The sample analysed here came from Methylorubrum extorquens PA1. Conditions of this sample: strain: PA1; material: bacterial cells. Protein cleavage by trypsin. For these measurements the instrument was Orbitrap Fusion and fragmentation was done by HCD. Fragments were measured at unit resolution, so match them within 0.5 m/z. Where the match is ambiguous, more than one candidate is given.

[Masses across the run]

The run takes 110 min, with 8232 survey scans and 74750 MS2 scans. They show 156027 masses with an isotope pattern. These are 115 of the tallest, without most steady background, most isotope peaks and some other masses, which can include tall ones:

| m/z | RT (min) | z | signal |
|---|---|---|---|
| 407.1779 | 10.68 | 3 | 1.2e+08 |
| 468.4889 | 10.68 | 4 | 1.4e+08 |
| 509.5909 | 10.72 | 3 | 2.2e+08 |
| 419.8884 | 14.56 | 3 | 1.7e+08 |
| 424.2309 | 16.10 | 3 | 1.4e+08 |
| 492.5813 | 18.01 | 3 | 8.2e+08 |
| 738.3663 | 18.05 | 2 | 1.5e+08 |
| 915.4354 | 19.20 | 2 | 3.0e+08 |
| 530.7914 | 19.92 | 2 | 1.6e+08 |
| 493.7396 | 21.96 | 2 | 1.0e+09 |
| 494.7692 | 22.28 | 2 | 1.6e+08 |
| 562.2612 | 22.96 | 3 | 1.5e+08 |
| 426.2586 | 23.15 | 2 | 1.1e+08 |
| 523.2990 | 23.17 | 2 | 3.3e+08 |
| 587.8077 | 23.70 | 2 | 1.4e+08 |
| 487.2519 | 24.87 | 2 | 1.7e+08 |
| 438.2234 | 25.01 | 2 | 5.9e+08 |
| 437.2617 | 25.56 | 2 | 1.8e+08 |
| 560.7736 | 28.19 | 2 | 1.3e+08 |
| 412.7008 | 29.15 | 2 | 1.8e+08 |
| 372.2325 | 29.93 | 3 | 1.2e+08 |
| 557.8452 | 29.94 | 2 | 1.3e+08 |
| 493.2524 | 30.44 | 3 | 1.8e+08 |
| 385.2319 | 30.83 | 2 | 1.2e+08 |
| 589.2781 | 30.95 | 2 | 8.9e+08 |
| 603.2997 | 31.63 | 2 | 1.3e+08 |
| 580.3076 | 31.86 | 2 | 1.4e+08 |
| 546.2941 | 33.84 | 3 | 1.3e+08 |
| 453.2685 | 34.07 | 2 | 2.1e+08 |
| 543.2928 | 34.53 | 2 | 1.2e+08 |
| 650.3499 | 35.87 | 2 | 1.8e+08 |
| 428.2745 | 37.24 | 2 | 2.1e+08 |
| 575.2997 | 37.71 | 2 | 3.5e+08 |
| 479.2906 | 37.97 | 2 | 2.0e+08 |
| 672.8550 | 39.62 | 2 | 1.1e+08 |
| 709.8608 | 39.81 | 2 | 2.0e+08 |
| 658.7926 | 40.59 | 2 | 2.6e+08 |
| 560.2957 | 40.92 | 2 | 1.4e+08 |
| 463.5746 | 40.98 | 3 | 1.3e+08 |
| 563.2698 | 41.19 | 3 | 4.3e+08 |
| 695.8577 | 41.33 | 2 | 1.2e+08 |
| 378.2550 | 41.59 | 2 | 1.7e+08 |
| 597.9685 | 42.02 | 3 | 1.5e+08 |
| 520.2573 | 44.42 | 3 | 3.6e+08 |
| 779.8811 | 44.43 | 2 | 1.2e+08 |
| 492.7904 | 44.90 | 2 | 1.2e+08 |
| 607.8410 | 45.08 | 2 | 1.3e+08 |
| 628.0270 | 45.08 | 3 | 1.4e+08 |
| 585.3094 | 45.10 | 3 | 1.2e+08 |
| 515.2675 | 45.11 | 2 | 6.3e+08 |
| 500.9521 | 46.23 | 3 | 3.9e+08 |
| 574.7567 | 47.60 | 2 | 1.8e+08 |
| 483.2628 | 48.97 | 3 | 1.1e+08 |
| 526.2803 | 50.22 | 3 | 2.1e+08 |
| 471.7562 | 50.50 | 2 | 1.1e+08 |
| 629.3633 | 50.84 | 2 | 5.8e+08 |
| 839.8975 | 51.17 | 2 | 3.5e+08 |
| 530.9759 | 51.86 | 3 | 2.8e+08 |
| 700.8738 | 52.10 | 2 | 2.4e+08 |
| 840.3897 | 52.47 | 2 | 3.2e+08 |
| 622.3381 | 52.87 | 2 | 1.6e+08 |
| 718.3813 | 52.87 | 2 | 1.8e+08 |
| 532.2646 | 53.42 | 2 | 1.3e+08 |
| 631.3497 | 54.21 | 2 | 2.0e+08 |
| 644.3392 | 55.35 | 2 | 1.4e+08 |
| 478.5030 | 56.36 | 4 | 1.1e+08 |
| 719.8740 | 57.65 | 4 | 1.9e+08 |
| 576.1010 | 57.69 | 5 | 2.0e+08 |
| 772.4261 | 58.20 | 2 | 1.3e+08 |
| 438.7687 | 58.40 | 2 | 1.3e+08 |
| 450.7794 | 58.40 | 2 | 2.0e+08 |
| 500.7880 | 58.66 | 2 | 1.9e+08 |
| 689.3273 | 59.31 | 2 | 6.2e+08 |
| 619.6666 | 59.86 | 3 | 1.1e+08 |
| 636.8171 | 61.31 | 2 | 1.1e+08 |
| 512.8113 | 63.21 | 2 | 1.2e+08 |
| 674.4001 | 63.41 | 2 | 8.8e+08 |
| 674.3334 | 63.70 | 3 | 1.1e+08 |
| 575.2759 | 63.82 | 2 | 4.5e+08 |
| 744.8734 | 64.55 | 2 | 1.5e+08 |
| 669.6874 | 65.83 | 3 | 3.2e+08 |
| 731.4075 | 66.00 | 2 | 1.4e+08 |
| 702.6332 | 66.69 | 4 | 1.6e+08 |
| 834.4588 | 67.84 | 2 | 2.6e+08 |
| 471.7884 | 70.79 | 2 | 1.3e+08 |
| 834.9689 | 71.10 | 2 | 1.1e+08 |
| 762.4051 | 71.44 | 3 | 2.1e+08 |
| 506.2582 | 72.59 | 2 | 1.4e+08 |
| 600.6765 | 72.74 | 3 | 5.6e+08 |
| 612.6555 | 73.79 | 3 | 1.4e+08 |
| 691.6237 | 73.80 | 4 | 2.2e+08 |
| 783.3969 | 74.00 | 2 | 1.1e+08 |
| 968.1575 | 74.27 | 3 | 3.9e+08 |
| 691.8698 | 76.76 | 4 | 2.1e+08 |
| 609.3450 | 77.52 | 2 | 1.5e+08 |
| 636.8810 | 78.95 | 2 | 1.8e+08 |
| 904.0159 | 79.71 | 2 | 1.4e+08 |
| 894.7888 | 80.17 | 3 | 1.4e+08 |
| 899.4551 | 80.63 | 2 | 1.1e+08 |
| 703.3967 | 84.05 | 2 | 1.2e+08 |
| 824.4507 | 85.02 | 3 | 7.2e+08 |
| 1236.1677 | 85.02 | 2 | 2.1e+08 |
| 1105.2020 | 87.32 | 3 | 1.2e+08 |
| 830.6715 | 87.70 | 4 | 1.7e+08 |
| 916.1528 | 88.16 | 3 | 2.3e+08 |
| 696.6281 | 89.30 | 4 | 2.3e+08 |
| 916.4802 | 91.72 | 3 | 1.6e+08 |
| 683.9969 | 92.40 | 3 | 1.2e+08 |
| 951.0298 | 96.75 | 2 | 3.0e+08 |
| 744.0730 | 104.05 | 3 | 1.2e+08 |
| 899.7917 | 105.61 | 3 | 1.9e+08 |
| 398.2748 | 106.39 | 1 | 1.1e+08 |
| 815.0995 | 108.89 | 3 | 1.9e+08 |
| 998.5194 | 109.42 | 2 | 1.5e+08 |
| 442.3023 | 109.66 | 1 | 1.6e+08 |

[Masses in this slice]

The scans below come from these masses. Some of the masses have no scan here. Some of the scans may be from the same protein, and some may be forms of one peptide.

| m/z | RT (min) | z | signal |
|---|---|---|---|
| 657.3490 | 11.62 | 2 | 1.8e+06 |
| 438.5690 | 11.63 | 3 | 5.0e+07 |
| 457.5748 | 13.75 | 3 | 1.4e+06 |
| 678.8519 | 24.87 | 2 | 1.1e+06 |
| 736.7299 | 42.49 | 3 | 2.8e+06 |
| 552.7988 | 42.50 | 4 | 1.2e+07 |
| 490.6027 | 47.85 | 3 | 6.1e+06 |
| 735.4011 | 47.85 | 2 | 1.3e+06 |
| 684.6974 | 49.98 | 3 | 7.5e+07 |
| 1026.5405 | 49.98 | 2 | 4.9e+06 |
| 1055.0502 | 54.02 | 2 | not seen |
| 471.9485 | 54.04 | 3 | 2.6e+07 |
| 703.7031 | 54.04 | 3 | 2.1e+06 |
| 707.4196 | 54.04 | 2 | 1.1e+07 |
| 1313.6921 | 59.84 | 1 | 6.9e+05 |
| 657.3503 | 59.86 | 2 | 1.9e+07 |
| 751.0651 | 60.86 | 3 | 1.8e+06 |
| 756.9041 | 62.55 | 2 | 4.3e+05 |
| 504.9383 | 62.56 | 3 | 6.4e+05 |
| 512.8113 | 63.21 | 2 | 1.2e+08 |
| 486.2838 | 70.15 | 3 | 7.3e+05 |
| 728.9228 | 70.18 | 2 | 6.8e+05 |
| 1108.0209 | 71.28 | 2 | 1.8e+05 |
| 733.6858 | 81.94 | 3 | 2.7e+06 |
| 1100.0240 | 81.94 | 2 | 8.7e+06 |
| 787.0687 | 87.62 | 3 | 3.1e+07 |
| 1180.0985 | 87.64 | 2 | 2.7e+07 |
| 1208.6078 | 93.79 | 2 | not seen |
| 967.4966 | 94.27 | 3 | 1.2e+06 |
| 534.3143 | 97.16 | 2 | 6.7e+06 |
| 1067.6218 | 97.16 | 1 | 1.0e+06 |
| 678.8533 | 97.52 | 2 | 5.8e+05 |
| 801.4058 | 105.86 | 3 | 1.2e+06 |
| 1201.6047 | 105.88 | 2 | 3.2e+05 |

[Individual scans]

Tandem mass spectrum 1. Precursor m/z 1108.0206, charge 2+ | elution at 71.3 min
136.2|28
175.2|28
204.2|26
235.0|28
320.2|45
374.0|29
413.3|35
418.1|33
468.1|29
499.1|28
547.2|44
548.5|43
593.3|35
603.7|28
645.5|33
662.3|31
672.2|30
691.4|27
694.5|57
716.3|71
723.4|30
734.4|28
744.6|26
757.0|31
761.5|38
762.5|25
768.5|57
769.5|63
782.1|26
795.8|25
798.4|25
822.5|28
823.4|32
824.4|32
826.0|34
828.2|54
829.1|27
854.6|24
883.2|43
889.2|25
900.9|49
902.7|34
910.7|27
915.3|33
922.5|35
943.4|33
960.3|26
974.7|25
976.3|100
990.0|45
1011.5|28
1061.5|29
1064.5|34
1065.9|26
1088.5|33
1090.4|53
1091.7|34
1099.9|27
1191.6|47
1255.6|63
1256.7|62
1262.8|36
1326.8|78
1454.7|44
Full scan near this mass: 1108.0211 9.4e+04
Proposed peptide: VYGLDNVQAGEM[Oxidation]VEFESGVR (confident, 99%)
Source protein: ATP synthase subunit alpha (atpA, A9W2R3, Methylorubrum extorquens)
Annotated peaks:
136.2	imm Y
175.2	y1
235.0	a2
320.2	b3
418.1	y4
547.2	y5
662.3	b6
694.5	y6
744.6	b7-NH3
761.5	b7
823.4	y7
922.5	y8
960.3	b9
1099.9	p-NH3++
1255.6	y11
1256.7	y11 isotope
1326.8	y12
1454.7	y13

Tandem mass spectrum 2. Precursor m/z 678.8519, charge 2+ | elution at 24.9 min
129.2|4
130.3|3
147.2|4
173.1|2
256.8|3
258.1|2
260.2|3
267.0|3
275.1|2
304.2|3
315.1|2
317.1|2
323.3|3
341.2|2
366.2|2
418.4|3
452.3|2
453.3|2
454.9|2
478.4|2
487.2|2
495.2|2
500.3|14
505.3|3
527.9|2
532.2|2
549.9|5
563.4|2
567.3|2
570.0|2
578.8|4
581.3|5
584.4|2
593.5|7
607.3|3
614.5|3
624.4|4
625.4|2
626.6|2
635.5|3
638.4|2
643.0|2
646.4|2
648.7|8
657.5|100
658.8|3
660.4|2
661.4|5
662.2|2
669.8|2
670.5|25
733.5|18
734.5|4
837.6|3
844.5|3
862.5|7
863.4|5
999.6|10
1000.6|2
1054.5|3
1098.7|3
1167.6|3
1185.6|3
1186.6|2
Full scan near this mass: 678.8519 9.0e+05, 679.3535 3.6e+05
Proposed peptide: K[Carbamyl]SVHEPMSTGLK (possible, 50%); or [Carbamyl]-KSVHEPMSTGLK (possible, 40%)
These differ only in where the modification sits.
Source protein: ATP synthase subunit alpha (atpA, A9W2R3, Methylorubrum extorquens)
Annotated peaks (first sequence):
129.2	y1-H2O
147.2	y1
260.2	y2
341.2	b3-NH3
418.4	y4
495.2	b4
500.3	y9++
505.3	y5
593.5	y11++
607.3	b5-NH3
624.4	b5
625.4	b5 isotope
733.5	y7
734.5	y7 isotope
844.5	y8-H2O
862.5	y8
863.4	y8 isotope
999.6	y9
1000.6	y9 isotope
1098.7	y10
1167.6	y11-H2O
1185.6	y11
1186.6	y11 isotope

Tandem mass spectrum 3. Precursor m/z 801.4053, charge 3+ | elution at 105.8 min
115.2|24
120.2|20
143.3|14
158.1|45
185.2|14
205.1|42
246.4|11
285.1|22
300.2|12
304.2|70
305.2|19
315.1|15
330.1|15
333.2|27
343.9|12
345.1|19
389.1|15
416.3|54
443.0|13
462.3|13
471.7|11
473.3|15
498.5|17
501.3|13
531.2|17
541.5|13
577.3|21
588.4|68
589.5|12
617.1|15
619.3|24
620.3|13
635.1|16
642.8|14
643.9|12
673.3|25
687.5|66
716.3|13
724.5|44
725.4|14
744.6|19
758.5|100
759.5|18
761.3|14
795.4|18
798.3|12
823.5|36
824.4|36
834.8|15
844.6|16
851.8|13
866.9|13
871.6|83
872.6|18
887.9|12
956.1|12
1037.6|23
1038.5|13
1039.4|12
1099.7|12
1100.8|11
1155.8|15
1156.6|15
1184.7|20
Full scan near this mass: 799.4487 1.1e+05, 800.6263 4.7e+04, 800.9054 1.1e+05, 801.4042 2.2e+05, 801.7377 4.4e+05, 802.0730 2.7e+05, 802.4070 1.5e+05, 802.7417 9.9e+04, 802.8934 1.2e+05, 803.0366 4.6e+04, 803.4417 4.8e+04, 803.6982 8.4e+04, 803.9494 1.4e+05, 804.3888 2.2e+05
Proposed peptide: [Carbamyl]-NFGQEAEVTEVGQVLAVGDGIAR (likely, 80%)
Source protein: ATP synthase subunit alpha (atpA, A9W2R3, Methylorubrum extorquens), if the peptide is right
Annotated peaks:
120.2	imm F
158.1	b1
246.4	y2
416.3	y4
462.3	a4
531.2	y5
588.4	y6
589.5	y6 isotope
619.3	b5
620.3	b5 isotope
673.3	b6-NH3
687.5	y7
758.5	y8
759.5	y8 isotope
871.6	y9
872.6	y9 isotope
1155.8	y12

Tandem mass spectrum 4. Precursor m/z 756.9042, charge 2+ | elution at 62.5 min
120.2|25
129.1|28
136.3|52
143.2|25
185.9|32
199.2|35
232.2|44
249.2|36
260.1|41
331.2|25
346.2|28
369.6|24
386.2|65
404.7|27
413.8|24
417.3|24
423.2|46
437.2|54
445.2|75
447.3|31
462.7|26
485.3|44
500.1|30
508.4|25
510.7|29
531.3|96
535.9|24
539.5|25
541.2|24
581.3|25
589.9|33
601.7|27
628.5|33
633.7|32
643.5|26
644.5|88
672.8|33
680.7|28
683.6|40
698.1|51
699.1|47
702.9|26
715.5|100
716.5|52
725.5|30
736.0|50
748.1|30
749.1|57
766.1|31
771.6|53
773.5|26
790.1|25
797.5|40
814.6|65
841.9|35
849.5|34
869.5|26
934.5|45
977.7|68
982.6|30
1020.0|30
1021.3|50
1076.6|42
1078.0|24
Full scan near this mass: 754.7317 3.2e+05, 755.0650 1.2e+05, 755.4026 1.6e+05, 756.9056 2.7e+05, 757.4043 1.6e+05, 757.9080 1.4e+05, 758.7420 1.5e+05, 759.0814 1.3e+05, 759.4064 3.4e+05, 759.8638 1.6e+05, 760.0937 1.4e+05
Proposed peptide: LYC[Carbamidomethyl]VYVAIGQK[Carbamyl]R (probable, 90%)
Source protein: ATP synthase subunit alpha (atpA, A9W2R3, Methylorubrum extorquens)
Annotated peaks:
136.3	imm Y
249.2	a2
346.2	y2
437.2	b3
508.4	a4
531.3	y4
644.5	y5
715.5	y6
716.5	y6 isotope
748.1	p-H2O++
814.6	y7
869.5	b7
977.7	y8
982.6	b8
1076.6	y9

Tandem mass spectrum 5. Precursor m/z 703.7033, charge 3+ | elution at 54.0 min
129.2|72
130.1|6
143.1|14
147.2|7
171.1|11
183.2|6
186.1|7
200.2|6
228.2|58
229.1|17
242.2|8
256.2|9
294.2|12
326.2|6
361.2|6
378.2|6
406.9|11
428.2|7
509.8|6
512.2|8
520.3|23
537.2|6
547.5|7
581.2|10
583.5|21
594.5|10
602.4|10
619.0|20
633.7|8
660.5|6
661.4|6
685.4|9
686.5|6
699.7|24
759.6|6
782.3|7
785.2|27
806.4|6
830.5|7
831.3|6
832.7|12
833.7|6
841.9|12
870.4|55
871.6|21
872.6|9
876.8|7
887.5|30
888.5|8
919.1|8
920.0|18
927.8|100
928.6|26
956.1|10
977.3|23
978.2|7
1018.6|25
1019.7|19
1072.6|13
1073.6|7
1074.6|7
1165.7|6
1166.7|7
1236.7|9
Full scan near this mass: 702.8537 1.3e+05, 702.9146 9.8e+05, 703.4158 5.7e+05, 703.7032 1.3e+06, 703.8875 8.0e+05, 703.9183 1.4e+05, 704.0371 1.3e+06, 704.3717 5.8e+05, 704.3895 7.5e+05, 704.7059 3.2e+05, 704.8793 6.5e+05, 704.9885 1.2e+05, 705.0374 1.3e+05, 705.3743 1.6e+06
Proposed peptide: [Carbamidomethyl]-VVDGLGNPIDGKGPIQSTER (likely, 80%)
Source protein: ATP synthase subunit alpha (atpA, A9W2R3, Methylorubrum extorquens), if the peptide is right
Annotated peaks:
129.2	a1
228.2	a2
256.2	b2
428.2	b4
594.5	y11++
602.4	y5-H2O
619.0	y18+++
699.7	y13++
785.2	y15++
830.5	y7
841.9	y16++
870.4	y17++
887.5	y8
888.5	y8 isotope
927.8	y18++
977.3	y19++
1072.6	y10
1073.6	y10 isotope

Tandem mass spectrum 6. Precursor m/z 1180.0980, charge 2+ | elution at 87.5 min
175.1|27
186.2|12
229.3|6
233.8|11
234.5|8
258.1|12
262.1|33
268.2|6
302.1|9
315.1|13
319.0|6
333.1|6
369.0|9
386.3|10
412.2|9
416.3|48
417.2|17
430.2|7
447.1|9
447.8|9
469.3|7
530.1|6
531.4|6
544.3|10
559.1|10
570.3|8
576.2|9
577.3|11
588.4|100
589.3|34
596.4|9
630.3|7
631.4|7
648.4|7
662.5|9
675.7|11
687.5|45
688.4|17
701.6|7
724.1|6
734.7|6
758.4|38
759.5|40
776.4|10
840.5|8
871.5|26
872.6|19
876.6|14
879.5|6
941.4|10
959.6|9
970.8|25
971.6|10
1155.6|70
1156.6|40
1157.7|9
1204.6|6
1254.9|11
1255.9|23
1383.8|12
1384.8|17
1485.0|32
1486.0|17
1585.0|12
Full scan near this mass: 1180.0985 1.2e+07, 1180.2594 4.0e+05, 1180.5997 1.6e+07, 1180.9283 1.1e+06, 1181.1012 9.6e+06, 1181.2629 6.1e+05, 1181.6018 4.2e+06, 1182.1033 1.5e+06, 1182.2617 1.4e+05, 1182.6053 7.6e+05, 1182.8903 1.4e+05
Proposed peptide: NFGQEAEVTEVGQVLAVGDGIAR (confident, 99%)
Source protein: ATP synthase subunit alpha (atpA, A9W2R3, Methylorubrum extorquens)
Annotated peaks:
175.1	y1
229.3	y2-NH3
262.1	b2
302.1	b3-NH3
319.0	b3
416.3	y4
417.2	y4 isotope
430.2	b4-NH3
531.4	y5
570.3	y6-H2O
576.2	b5
588.4	y6
589.3	y6 isotope
630.3	b6-NH3
687.5	y7
688.4	y7 isotope
758.4	y8
776.4	b7
871.5	y9
970.8	y10
971.6	y10 isotope
1155.6	y12
1156.6	y12 isotope
1204.6	b11
1383.8	y14
1485.0	y15
1486.0	y15 isotope

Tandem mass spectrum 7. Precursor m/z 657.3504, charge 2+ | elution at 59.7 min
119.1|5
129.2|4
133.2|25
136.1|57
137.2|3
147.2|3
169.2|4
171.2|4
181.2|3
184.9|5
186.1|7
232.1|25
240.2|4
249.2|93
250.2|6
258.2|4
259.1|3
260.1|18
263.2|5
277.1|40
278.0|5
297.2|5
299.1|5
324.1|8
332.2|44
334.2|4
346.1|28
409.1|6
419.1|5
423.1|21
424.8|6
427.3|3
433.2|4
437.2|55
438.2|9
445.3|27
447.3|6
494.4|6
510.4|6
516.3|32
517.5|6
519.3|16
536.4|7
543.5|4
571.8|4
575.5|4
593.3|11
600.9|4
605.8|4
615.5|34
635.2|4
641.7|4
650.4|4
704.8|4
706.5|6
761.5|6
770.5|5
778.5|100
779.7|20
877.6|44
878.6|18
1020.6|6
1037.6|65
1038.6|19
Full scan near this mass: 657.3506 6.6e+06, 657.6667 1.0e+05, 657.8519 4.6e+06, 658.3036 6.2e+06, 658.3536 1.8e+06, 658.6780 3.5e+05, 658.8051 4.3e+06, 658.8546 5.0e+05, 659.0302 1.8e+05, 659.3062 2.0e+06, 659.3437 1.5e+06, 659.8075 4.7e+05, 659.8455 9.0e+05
Compared with scan 4, the neutral mass is about 199.11 Da lighter. Recurring here: that scan's b3. Shifted by that mass: scan 4's y2 to 147.2 (y1 here), y4 to 332.2 (y3 here), y5 to 445.3 (y4 here), y6 to 516.3 (y5 here), y7 to 615.5 (y6 here).
Proposed peptide: LYC[Carbamidomethyl]VYVAIGQK (confident, 99%)
Source protein: ATP synthase subunit alpha (atpA, A9W2R3, Methylorubrum extorquens)
Annotated peaks:
129.2	y1-H2O
136.1	imm Y
147.2	y1
249.2	a2
258.2	y2-NH3
277.1	b2
332.2	y3
409.1	a3
419.1	b3-H2O
427.3	y4-H2O
437.2	b3
438.2	b3 isotope
445.3	y4
516.3	y5
517.5	y5 isotope
519.3	y9++ or b4-NH3
536.4	b4
600.9	y10++
615.5	y6
761.5	y7-NH3
778.5	y7
779.7	y7 isotope
877.6	y8
878.6	y8 isotope
1020.6	y9-NH3
1037.6	y9
1038.6	y9 isotope

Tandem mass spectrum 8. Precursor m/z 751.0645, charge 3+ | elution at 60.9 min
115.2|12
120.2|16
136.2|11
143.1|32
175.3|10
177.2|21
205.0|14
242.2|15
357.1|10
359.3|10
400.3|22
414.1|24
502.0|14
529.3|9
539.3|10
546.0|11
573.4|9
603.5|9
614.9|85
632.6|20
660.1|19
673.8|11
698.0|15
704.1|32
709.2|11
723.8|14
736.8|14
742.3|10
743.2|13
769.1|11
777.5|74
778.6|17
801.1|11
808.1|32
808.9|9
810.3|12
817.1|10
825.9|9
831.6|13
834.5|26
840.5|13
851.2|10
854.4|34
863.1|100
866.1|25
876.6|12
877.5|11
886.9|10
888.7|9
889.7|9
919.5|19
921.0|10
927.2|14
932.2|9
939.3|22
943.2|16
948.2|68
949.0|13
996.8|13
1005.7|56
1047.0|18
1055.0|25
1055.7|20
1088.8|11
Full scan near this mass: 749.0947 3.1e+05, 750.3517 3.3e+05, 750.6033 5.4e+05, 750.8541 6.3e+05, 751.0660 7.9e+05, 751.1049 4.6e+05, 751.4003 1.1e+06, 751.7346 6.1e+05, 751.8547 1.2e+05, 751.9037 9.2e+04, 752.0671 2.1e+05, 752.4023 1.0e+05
Proposed peptide: [Carbamyl]-VVDGLGNPIDGKGPIQSTERR (probable, 85%)
Source protein: ATP synthase subunit alpha (atpA, A9W2R3, Methylorubrum extorquens)
Annotated peaks:
143.1	b1
242.2	b2
357.1	b3
414.1	b4
614.9	y11++
704.1	y20+++
777.5	y14++
834.5	y15++
863.1	y16++
919.5	y17++
948.2	y18++
1005.7	y19++
1055.0	y20++

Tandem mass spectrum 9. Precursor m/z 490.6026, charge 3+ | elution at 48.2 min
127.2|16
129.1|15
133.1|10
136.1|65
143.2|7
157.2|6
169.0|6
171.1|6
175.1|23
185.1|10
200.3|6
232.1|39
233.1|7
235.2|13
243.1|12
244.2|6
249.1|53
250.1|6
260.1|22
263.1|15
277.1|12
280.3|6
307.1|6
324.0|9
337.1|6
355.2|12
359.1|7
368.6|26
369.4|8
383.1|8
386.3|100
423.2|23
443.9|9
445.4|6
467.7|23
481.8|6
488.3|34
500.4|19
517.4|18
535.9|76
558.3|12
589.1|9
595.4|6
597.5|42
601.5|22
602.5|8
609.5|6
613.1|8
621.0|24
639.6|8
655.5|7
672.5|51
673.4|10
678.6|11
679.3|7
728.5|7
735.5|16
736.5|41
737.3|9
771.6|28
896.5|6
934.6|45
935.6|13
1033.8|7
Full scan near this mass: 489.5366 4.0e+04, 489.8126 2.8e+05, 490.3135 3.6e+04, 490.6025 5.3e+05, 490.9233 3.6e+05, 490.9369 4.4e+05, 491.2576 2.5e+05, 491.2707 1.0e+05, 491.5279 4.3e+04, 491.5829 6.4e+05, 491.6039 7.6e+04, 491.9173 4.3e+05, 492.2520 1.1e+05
Relative to scan 4, the neutral mass is about 43.01 Da lighter. Shifted by that mass: scan 4's y4 to 488.3, y5 to 601.5, y6 to 672.5, y7 to 771.6, y8 to 934.6.
Proposed peptide: LYC[Carbamidomethyl]VYVAIGQKR (confident, 99%)
Source protein: ATP synthase subunit alpha (atpA, A9W2R3, Methylorubrum extorquens)
Annotated peaks:
136.1	imm Y
157.2	y1-H2O
175.1	y1
249.1	a2
277.1	b2
386.3	y7++
467.7	y8++
488.3	y4
517.4	y9++
597.5	y10++
601.5	y5
602.5	y5 isotope
639.6	b11-H2O++
672.5	y6
673.4	y6 isotope
771.6	y7
934.6	y8
935.6	y8 isotope
1033.8	y9

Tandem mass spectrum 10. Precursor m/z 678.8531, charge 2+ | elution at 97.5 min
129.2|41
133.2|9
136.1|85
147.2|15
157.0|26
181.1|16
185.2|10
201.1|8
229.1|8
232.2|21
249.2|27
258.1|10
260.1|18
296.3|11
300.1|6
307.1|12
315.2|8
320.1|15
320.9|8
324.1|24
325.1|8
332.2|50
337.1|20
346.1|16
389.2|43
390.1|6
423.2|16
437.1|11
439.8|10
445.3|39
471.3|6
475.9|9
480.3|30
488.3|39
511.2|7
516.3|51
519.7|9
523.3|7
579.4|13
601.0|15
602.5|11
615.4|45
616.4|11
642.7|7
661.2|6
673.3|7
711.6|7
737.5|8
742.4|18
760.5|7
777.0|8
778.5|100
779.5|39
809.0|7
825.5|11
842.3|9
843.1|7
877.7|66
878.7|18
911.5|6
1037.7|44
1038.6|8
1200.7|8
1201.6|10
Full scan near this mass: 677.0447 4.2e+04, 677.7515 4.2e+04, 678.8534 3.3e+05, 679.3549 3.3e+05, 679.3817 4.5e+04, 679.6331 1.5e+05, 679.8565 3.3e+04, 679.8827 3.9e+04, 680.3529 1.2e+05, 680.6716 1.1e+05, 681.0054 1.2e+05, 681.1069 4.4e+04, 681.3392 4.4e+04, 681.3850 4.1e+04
Against scan 7, the neutral mass is about 43.01 Da heavier. The peaks in common include scan 7's y3, y4, y5, y6, y7, y8, y9 and y10++. Moved by the same mass: scan 7's b2 to 320.1, b3 to 480.3, b4 to 579.4.
Proposed peptide: [Carbamyl]-LYC[Carbamidomethyl]VYVAIGQK (probable, 85%)
Source protein: ATP synthase subunit alpha (atpA, A9W2R3, Methylorubrum extorquens)
Annotated peaks:
129.2	a1
136.1	imm Y
147.2	y1
157.0	b1
258.1	y2-NH3
315.2	y3-NH3
320.1	b2
332.2	y3
445.3	y4
480.3	b3
516.3	y5
579.4	b4
601.0	y10++
615.4	y6
616.4	y6 isotope
742.4	b5
760.5	y7-H2O
778.5	y7
779.5	y7 isotope
877.7	y8
878.7	y8 isotope
1037.7	y9
1038.6	y9 isotope
1200.7	y10

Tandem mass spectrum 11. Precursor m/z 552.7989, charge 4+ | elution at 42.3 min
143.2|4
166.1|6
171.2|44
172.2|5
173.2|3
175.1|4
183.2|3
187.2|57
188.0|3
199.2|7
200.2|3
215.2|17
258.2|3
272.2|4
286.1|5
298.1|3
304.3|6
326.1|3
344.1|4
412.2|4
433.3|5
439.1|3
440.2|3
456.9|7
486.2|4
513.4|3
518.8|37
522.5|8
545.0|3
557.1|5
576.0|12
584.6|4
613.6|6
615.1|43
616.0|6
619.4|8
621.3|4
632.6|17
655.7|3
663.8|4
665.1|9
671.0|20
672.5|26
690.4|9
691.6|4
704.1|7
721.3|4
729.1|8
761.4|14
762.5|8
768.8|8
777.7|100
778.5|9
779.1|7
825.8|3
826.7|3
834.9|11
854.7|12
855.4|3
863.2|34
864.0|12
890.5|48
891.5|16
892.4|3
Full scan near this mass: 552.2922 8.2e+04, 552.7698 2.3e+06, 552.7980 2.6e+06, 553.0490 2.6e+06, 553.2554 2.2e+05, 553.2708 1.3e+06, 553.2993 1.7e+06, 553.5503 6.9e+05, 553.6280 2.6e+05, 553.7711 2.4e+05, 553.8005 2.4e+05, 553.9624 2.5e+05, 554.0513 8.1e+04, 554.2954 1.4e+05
Relative to scan 8, this peptide measures about 43.01 Da lighter. Shared peaks include scan 8's y11++, y14++, y15++ and y16++. Moved by the same mass: scan 8's b2 to 199.2.
Proposed peptide: VVDGLGNPIDGKGPIQSTERR (confident, 99%)
Source protein: ATP synthase subunit alpha (atpA, A9W2R3, Methylorubrum extorquens)
Annotated peaks:
171.2	a2
175.1	y1
199.2	b2
286.1	a3
518.8	y14+++
576.0	y16+++
615.1	y11++
632.6	y18+++
671.0	y19+++
672.5	y12++
729.1	y13++
777.7	y14++
834.9	y15++
863.2	y16++

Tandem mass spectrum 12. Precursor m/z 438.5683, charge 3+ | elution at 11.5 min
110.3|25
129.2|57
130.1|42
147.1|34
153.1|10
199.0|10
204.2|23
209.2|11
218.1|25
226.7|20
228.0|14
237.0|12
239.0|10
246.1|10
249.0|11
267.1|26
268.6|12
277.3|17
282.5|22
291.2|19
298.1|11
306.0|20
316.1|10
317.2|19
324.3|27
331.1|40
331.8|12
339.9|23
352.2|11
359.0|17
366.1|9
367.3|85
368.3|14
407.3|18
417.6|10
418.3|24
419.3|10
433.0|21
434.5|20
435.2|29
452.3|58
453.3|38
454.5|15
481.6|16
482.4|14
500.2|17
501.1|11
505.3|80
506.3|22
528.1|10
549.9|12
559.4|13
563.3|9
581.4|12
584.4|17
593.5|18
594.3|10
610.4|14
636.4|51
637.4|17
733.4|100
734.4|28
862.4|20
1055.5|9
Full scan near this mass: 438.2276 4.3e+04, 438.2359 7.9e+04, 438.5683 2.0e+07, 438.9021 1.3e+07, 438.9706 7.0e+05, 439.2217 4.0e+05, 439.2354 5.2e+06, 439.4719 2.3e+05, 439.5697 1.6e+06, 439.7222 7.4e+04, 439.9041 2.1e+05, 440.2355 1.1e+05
Proposed peptide: KSVHEPMSTGLK (confident, 99%)
Source protein: ATP synthase subunit alpha (atpA, A9W2R3, Methylorubrum extorquens)
Annotated peaks:
129.2	y1-H2O
147.1	y1
226.7	b4++ or b6+++
291.2	b5++
298.1	b3-NH3
317.2	y3
339.9	b6++
367.3	y7++
418.3	y4
435.2	b4-NH3
452.3	b4
500.2	y9++
505.3	y5
506.3	y5 isotope
528.1	b10++
549.9	y10++
563.3	b5-H2O
581.4	b5
584.4	b11++ or y11-H2O++
593.5	y11++
636.4	y6
637.4	y6 isotope
733.4	y7
734.4	y7 isotope
862.4	y8

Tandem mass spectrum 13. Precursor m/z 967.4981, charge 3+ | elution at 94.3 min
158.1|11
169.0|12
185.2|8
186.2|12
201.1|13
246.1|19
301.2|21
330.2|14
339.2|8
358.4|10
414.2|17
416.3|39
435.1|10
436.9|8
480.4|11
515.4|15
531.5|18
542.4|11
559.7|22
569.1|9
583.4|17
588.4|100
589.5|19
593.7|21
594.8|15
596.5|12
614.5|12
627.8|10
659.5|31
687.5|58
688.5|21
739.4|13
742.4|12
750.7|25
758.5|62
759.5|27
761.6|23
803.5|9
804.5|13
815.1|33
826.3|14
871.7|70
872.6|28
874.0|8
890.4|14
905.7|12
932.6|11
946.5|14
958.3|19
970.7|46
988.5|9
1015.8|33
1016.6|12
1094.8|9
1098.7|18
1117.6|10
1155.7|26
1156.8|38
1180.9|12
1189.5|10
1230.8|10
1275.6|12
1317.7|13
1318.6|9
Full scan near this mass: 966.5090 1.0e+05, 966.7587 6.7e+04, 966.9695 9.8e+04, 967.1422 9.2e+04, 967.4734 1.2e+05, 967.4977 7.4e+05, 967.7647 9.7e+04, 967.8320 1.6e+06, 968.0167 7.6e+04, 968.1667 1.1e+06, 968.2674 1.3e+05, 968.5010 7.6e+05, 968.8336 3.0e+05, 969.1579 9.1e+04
Relative to scan 6, this peptide measures about 541.29 Da heavier. Recurring here: scan 6's y4, y5, y6, y7, y8, y9, y10 and y12. Shifted by that mass: that scan's b2 to 803.5 (b6 here), b5 to 1117.6 (b9 here), b7 to 1317.7 (b11 here).
Proposed peptide: [Carbamyl]-EQIKNFGQEAEVTEVGQVLAVGDGIAR (likely, 80%)
Source protein: ATP synthase subunit alpha (atpA, A9W2R3, Methylorubrum extorquens), if the peptide is right
Annotated peaks:
158.1	y1-NH3
246.1	y2
301.2	b2
414.2	b3
416.3	y4
531.5	y5
542.4	b4
588.4	y6
589.5	y6 isotope
659.5	b11++
687.5	y7
688.5	y7 isotope
758.5	y8
803.5	b6
815.1	b14-H2O++
871.7	y9
872.6	y9 isotope
970.7	y10
988.5	b8
1015.8	b18++
1098.7	y11
1117.6	b9
1155.7	y12
1317.7	b11
1318.6	b11 isotope

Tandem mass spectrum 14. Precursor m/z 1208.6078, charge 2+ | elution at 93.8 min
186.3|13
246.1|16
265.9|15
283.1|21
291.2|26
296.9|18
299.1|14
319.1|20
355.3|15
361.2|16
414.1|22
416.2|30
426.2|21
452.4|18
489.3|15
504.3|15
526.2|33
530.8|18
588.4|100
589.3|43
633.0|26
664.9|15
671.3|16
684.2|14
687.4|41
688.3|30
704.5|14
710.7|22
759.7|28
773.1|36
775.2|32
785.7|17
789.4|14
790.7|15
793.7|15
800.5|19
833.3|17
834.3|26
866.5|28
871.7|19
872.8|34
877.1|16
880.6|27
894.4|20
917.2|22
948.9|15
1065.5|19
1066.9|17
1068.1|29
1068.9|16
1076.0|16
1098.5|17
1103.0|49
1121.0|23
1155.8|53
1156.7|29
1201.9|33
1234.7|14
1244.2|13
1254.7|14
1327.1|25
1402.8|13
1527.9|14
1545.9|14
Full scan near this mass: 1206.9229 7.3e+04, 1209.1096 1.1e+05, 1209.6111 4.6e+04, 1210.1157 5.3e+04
Against scan 6, this peptide measures about 57.02 Da heavier. Recurring here: that scan's y4, y6, y7, y9 and y12. Moved by the same mass: that scan's b2 to 319.1, b5 to 633.0, b7 to 833.3.
Proposed peptide: [Carbamidomethyl]-NFGQEAEVTEVGQVLAVGDGIAR (likely, 70%)
Source protein: ATP synthase subunit alpha (atpA, A9W2R3, Methylorubrum extorquens), if the peptide is right
Annotated peaks:
246.1	y2
291.2	a2
319.1	b2
416.2	y4
504.3	b4
588.4	y6
589.3	y6 isotope
633.0	b5
687.4	y7
704.5	b6
833.3	b7
871.7	y9
1098.5	y11
1155.8	y12
1156.7	y12 isotope
1254.7	y13
1545.9	b14

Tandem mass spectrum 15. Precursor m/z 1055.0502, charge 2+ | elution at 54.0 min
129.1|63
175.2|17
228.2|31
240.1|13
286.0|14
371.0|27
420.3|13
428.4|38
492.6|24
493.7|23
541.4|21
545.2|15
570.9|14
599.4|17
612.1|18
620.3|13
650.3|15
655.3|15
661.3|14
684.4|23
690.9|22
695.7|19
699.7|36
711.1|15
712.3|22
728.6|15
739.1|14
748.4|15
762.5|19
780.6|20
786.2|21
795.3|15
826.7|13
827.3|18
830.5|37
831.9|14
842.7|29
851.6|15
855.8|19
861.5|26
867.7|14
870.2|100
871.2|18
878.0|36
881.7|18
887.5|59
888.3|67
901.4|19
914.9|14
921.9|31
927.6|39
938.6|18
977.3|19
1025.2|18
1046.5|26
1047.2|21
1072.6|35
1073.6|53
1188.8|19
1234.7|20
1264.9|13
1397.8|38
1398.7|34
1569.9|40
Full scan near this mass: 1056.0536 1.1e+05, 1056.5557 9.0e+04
Proposed peptide: [Carbamidomethyl]-VVDGLGNPIDGKGPIQSTER (probable, 90%)
Source protein: ATP synthase subunit alpha (atpA, A9W2R3, Methylorubrum extorquens)
Annotated peaks:
129.1	a1
175.2	y1
228.2	a2
428.4	b4
492.6	y4
541.4	b5
612.1	b12++
620.3	y5
684.4	a7
699.7	y13++
712.3	b7
830.5	y7
870.2	y17++
887.5	y8
927.6	y18++
977.3	y19++
1072.6	y10
1397.8	y13
1398.7	y13 isotope

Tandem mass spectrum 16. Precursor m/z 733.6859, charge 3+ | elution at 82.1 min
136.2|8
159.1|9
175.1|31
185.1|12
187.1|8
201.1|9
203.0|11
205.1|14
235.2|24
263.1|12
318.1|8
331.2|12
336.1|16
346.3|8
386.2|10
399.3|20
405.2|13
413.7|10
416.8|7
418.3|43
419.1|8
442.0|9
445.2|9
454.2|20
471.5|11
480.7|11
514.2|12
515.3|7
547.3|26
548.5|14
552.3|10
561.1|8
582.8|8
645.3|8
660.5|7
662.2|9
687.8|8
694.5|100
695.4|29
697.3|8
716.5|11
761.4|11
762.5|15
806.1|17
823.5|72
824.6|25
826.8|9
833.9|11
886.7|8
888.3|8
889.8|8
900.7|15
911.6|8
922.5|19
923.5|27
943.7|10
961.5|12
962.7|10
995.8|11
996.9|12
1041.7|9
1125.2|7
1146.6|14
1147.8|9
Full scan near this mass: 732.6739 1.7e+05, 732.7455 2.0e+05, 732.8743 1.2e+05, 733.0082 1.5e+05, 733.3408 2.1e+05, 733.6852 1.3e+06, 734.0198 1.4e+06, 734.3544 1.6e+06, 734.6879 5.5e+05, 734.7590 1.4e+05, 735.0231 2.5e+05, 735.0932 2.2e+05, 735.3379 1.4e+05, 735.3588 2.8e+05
Relative to scan 1, this peptide measures about 15.99 Da lighter. The peaks in common include scan 1's b7, y1, y4, y5, y6, y7 and y8.
Proposed peptide: VYGLDNVQAGEMVEFESGVR (confident, 99%)
Source protein: ATP synthase subunit alpha (atpA, A9W2R3, Methylorubrum extorquens)
Annotated peaks:
136.2	imm Y
175.1	y1
235.2	a2
263.1	b2
331.2	y3
418.3	y4
419.1	y4 isotope
547.3	y5
582.8	y10-H2O++
645.3	b6-NH3
694.5	y6
695.4	y6 isotope
761.4	b7
823.5	y7
824.6	y7 isotope
826.8	y15++ or b15++
922.5	y8
1041.7	y19-H2O++
1146.6	b11

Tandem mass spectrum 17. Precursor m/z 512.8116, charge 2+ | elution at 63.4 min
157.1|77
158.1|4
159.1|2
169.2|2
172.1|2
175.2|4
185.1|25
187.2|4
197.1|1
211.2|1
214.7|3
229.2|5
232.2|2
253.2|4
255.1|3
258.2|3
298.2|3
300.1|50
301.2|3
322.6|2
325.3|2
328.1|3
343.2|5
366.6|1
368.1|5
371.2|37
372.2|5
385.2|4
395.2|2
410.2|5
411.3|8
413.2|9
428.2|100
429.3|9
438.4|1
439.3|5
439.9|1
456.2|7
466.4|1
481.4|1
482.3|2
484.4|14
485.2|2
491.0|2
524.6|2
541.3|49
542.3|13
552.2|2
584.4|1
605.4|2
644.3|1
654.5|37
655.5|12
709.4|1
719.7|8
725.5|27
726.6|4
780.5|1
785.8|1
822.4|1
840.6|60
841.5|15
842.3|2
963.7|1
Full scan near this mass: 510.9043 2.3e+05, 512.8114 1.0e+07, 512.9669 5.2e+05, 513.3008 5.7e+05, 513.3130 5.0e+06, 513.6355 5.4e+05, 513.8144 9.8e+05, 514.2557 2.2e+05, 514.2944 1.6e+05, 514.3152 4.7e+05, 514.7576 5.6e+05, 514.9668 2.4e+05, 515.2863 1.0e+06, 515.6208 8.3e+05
Proposed peptide: AIDALIPVGR (confident, 99%)
Source protein: ATP synthase subunit alpha (atpA, A9W2R3, Methylorubrum extorquens)
Annotated peaks:
157.1	a2 or y1-H2O
175.2	y1
185.1	b2
300.1	b3
343.2	a4
371.2	b4
372.2	b4 isotope
410.2	y4-H2O
411.3	y4-NH3
428.2	y4
429.3	y4 isotope
456.2	a5
484.4	b5
485.2	b5 isotope
541.3	y5
542.3	y5 isotope
654.5	y6
655.5	y6 isotope
725.5	y7
726.6	y7 isotope
840.6	y8
841.5	y8 isotope

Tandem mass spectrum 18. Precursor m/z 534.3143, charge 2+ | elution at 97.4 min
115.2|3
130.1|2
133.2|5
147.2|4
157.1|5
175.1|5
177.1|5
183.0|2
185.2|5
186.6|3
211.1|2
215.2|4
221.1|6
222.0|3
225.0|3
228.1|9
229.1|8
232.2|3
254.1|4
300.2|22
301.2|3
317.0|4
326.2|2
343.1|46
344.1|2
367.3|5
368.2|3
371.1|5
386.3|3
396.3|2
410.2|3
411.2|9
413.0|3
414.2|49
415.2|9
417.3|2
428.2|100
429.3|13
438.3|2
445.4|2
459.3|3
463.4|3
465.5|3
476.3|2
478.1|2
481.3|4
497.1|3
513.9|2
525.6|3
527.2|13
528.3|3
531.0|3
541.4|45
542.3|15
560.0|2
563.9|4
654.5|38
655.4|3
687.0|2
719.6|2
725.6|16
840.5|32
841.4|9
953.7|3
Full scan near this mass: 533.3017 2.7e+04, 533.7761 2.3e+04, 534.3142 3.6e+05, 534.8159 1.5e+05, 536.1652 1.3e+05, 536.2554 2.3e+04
Against scan 17, the neutral mass is about 43.01 Da heavier. Shared peaks include that scan's y1, y4, y5, y6, y7 and y8. Moved by the same mass: scan 17's b2 to 228.1, b3 to 343.1, b4 to 414.2, b5 to 527.2.
Proposed peptide: [Carbamyl]-AIDALIPVGR (probable, 90%)
Source protein: ATP synthase subunit alpha (atpA, A9W2R3, Methylorubrum extorquens)
Annotated peaks:
175.1	y1
215.2	y2-NH3
228.1	b2
232.2	y2
343.1	b3
411.2	y4-NH3
414.2	b4
415.2	b4 isotope
428.2	y4
429.3	y4 isotope
527.2	b5
528.3	b5 isotope
541.4	y5
542.3	y5 isotope
654.5	y6
655.4	y6 isotope
719.6	b7-H2O
725.6	y7
840.5	y8
841.4	y8 isotope
953.7	y9

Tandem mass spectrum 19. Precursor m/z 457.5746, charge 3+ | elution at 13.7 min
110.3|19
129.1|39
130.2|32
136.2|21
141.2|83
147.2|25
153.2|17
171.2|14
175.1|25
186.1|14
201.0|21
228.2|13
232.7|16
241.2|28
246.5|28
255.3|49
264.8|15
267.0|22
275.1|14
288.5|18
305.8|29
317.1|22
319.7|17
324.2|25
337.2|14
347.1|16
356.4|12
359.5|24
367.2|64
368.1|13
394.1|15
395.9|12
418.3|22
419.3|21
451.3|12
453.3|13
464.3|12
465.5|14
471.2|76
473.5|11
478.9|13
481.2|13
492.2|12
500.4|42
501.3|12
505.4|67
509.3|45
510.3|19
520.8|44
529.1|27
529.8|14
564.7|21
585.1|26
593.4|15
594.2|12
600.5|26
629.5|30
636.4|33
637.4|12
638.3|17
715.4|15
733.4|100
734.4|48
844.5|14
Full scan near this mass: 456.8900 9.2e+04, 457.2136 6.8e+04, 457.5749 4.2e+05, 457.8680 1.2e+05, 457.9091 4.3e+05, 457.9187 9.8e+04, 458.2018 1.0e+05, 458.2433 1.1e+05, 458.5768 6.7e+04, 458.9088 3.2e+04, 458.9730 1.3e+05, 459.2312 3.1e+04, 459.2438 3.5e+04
Relative to scan 12, the neutral mass is about 57.02 Da heavier. The peaks in common include scan 12's y1, y4, y5, y6, y7, y9++ and y11++. Shifted by that mass, divided by the ion's charge: that scan's b4 to 509.3, b5 to 638.3, b5++ to 319.7.
Proposed peptide: [Carbamidomethyl]-KSVHEPMSTGLK (probable, 90%)
Source protein: ATP synthase subunit alpha (atpA, A9W2R3, Methylorubrum extorquens)
Annotated peaks:
110.3	imm H
129.1	y1-H2O
147.2	y1
186.1	b1
255.3	b4++ or b2-H2O
319.7	b5++
367.2	y7++ or y10+++
418.3	y4
500.4	y9++
505.4	y5
509.3	b4
510.3	b4 isotope
593.4	y11++
636.4	y6
637.4	y6 isotope
638.3	b5
733.4	y7
734.4	y7 isotope

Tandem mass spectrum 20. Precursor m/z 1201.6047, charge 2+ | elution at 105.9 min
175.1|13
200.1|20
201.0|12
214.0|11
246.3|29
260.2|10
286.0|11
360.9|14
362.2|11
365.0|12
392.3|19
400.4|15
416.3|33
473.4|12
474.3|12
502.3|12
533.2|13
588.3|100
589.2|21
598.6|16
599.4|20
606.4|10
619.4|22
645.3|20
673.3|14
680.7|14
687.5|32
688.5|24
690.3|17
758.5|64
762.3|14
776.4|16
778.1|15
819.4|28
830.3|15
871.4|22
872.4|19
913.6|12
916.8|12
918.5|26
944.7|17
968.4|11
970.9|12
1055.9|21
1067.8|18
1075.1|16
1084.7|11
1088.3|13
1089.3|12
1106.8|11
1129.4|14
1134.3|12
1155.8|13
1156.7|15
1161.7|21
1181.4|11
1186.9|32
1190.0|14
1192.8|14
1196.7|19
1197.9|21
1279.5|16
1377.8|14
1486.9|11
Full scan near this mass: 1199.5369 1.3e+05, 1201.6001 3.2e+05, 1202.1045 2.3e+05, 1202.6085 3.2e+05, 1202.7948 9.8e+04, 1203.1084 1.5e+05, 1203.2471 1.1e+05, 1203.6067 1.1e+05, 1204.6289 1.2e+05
Against scan 6, this peptide measures about 43.01 Da heavier. Shared peaks include that scan's y1, y4, y6, y7, y8, y9 and y12. Shifted by that mass: scan 6's b3 to 362.2, b5 to 619.4, b7 to 819.4.
Proposed peptide: [Carbamyl]-NFGQEAEVTEVGQVLAVGDGIAR (likely, 80%)
Source protein: ATP synthase subunit alpha (atpA, A9W2R3, Methylorubrum extorquens), if the peptide is right
Annotated peaks:
175.1	y1
246.3	y2
362.2	b3
416.3	y4
588.3	y6
589.2	y6 isotope
619.4	b5
673.3	b6-NH3
687.5	y7
690.3	b6
758.5	y8
819.4	b7
871.4	y9
918.5	b8
1155.8	y12
1192.8	p-H2O++

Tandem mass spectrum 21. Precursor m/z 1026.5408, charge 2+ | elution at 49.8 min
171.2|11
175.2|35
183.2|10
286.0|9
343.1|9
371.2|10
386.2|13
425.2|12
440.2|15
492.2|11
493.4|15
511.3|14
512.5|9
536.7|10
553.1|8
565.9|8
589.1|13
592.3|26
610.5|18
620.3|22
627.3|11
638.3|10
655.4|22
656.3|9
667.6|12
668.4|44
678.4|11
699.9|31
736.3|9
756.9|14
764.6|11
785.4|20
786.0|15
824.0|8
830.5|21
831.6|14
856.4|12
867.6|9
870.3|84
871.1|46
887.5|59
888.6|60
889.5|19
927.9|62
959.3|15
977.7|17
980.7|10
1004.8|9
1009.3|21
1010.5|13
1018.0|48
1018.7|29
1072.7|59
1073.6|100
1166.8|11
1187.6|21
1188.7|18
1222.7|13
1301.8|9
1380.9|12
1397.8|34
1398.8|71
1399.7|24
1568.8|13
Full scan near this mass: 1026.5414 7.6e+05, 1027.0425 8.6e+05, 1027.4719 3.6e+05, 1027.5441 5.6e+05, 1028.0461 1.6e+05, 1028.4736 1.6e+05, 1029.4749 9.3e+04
Relative to scan 15, the neutral mass is about 57.02 Da lighter. Shared peaks include scan 15's y4, y5, y7, y8, y10, y13, y17++ and y18++. Shifted by that mass: that scan's b4 to 371.2, b7 to 655.4.
Proposed peptide: VVDGLGNPIDGKGPIQSTER (confident, 99%)
Source protein: ATP synthase subunit alpha (atpA, A9W2R3, Methylorubrum extorquens)
Annotated peaks:
171.2	a2
175.2	y1
371.2	b4
492.2	y4
620.3	y5
655.4	b7
656.3	b7 isotope
830.5	y7
831.6	y7 isotope
870.3	y17++
887.5	y8
927.9	y18++
980.7	b10
1018.0	p-H2O++
1072.7	y10
1187.6	y11
1188.7	y11 isotope
1222.7	b13
1301.8	b14-H2O
1397.8	y13
1568.8	y15

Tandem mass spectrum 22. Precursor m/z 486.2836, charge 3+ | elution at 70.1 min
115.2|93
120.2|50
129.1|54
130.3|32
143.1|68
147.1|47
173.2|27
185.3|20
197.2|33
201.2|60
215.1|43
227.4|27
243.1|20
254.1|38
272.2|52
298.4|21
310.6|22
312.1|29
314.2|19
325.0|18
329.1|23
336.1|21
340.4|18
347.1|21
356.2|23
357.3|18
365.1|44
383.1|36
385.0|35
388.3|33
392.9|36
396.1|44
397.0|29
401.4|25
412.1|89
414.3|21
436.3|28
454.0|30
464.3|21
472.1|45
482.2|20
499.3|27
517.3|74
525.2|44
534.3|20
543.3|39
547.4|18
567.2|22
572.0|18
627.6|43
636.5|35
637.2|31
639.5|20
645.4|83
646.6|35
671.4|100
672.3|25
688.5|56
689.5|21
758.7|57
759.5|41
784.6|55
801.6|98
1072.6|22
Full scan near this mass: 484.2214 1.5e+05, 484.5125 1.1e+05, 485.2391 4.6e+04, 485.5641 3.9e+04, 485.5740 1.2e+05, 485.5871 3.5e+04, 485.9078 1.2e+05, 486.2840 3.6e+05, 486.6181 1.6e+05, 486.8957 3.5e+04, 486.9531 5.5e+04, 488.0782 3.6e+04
Proposed peptide: AAEISAILK[Carbamyl]EQIK (probable, 90%)
Source protein: ATP synthase subunit alpha (atpA, A9W2R3, Methylorubrum extorquens)
Annotated peaks:
115.2	a2
129.1	y1-H2O
143.1	b2
147.1	y1
243.1	y2-NH3
254.1	b3-H2O
272.2	b3 or b6++
329.1	b7++ or y8+++
388.3	y3
396.1	y10+++
401.4	y6++
499.3	y4-H2O
517.3	y4
543.3	b6
688.5	y5
689.5	y5 isotope
801.6	y6
1072.6	y9

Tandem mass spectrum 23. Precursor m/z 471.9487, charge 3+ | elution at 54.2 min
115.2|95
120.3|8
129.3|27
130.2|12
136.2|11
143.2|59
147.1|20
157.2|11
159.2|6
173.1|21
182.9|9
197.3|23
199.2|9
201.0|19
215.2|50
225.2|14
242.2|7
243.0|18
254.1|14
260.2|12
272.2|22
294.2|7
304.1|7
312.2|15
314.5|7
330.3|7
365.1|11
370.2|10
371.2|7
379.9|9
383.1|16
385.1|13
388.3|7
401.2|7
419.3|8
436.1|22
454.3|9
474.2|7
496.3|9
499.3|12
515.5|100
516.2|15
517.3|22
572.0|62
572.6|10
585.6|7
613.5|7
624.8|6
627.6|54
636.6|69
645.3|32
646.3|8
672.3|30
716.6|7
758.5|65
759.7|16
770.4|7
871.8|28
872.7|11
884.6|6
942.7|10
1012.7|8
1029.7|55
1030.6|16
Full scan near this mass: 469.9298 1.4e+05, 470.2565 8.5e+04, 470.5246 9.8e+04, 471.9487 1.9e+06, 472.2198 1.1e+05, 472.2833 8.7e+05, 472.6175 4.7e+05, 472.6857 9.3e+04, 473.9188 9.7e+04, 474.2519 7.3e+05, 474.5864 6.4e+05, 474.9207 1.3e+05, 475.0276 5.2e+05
Compared with scan 22, the neutral mass is about 43.00 Da lighter. The peaks in common include that scan's b2, y1, y3 and y4. Moved by the same mass, divided by the ion's charge: scan 22's y5 to 645.3, y6 to 758.5, y6++ to 379.9, y9 to 1029.7.
Proposed peptide: AAEISAILKEQIK (confident, 99%)
Source protein: ATP synthase subunit alpha (atpA, A9W2R3, Methylorubrum extorquens)
Annotated peaks:
115.2	a2
143.2	b2
147.1	y1
242.2	y2-H2O
254.1	b3-H2O
260.2	y2
272.2	b3
379.9	y6++
385.1	b4 or b8++
388.3	y3
454.3	b5-H2O
499.3	y4-H2O
515.5	y9++
517.3	y4
572.0	y10++
627.6	y11-H2O++
636.6	y11++
645.3	y5
646.3	y5 isotope
672.3	y12++
758.5	y6
759.7	y6 isotope
942.7	y8
1012.7	y9-NH3
1029.7	y9
1030.6	y9 isotope

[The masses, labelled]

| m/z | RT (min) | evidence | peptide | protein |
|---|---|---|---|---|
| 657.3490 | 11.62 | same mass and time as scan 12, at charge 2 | KSVHEPMSTGLK | atpA |
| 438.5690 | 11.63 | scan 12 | KSVHEPMSTGLK | atpA |
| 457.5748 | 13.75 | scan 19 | [Carbamidomethyl]-KSVHEPMSTGLK | atpA |
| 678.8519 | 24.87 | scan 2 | K[Carbamyl]SVHEPMSTGLK (site uncertain) | atpA |
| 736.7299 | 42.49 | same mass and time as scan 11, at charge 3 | VVDGLGNPIDGKGPIQSTERR | atpA |
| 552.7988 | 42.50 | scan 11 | VVDGLGNPIDGKGPIQSTERR | atpA |
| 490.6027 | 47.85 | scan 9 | LYC[Carbamidomethyl]VYVAIGQKR | atpA |
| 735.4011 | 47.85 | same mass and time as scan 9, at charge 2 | LYC[Carbamidomethyl]VYVAIGQKR | atpA |
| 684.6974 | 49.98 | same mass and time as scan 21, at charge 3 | VVDGLGNPIDGKGPIQSTER | atpA |
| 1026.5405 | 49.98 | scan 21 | VVDGLGNPIDGKGPIQSTER | atpA |
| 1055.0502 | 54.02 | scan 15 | [Carbamidomethyl]-VVDGLGNPIDGKGPIQSTER | atpA |
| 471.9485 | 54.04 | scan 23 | AAEISAILKEQIK | atpA |
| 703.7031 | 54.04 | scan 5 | [Carbamidomethyl]-VVDGLGNPIDGKGPIQSTER (uncertain) | atpA, if the peptide is right |
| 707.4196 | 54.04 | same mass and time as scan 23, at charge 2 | AAEISAILKEQIK | atpA |
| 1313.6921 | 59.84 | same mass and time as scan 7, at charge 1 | LYC[Carbamidomethyl]VYVAIGQK | atpA |
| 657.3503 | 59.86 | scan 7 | LYC[Carbamidomethyl]VYVAIGQK | atpA |
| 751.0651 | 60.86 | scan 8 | [Carbamyl]-VVDGLGNPIDGKGPIQSTERR | atpA |
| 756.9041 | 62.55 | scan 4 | LYC[Carbamidomethyl]VYVAIGQK[Carbamyl]R | atpA |
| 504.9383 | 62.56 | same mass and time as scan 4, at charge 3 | LYC[Carbamidomethyl]VYVAIGQK[Carbamyl]R | atpA |
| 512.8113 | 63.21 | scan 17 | AIDALIPVGR | atpA |
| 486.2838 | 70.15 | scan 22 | AAEISAILK[Carbamyl]EQIK | atpA |
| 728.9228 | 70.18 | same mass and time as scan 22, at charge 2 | AAEISAILK[Carbamyl]EQIK | atpA |
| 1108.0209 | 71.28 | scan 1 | VYGLDNVQAGEM[Oxidation]VEFESGVR | atpA |
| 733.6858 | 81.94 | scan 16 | VYGLDNVQAGEMVEFESGVR | atpA |
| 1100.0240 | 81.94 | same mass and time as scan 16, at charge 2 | VYGLDNVQAGEMVEFESGVR | atpA |
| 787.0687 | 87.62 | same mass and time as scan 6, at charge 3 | NFGQEAEVTEVGQVLAVGDGIAR | atpA |
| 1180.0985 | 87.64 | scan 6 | NFGQEAEVTEVGQVLAVGDGIAR | atpA |
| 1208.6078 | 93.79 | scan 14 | [Carbamidomethyl]-NFGQEAEVTEVGQVLAVGDGIAR (uncertain) | atpA, if the peptide is right |
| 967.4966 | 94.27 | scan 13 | [Carbamyl]-EQIKNFGQEAEVTEVGQVLAVGDGIAR (uncertain) | atpA, if the peptide is right |
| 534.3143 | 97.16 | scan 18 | [Carbamyl]-AIDALIPVGR | atpA |
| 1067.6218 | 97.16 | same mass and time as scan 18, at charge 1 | [Carbamyl]-AIDALIPVGR | atpA |
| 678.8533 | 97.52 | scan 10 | [Carbamyl]-LYC[Carbamidomethyl]VYVAIGQK | atpA |
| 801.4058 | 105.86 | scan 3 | [Carbamyl]-NFGQEAEVTEVGQVLAVGDGIAR (uncertain) | atpA, if the peptide is right |
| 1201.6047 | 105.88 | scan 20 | [Carbamyl]-NFGQEAEVTEVGQVLAVGDGIAR (uncertain) | atpA, if the peptide is right |

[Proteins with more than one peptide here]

- Scans 1, 2, 4, 6, 7, 8, 9, 10, 11, 12, 15, 16, 17, 18, 19, 21, 22 and 23: 9 peptides of ATP synthase subunit alpha (atpA, A9W2R3, Methylorubrum extorquens). These scans cover residues 5-60, 107-127, 140-161 and 199-210 of its 509 residues. Scans 3, 5, 13, 14 and 20 may belong here too.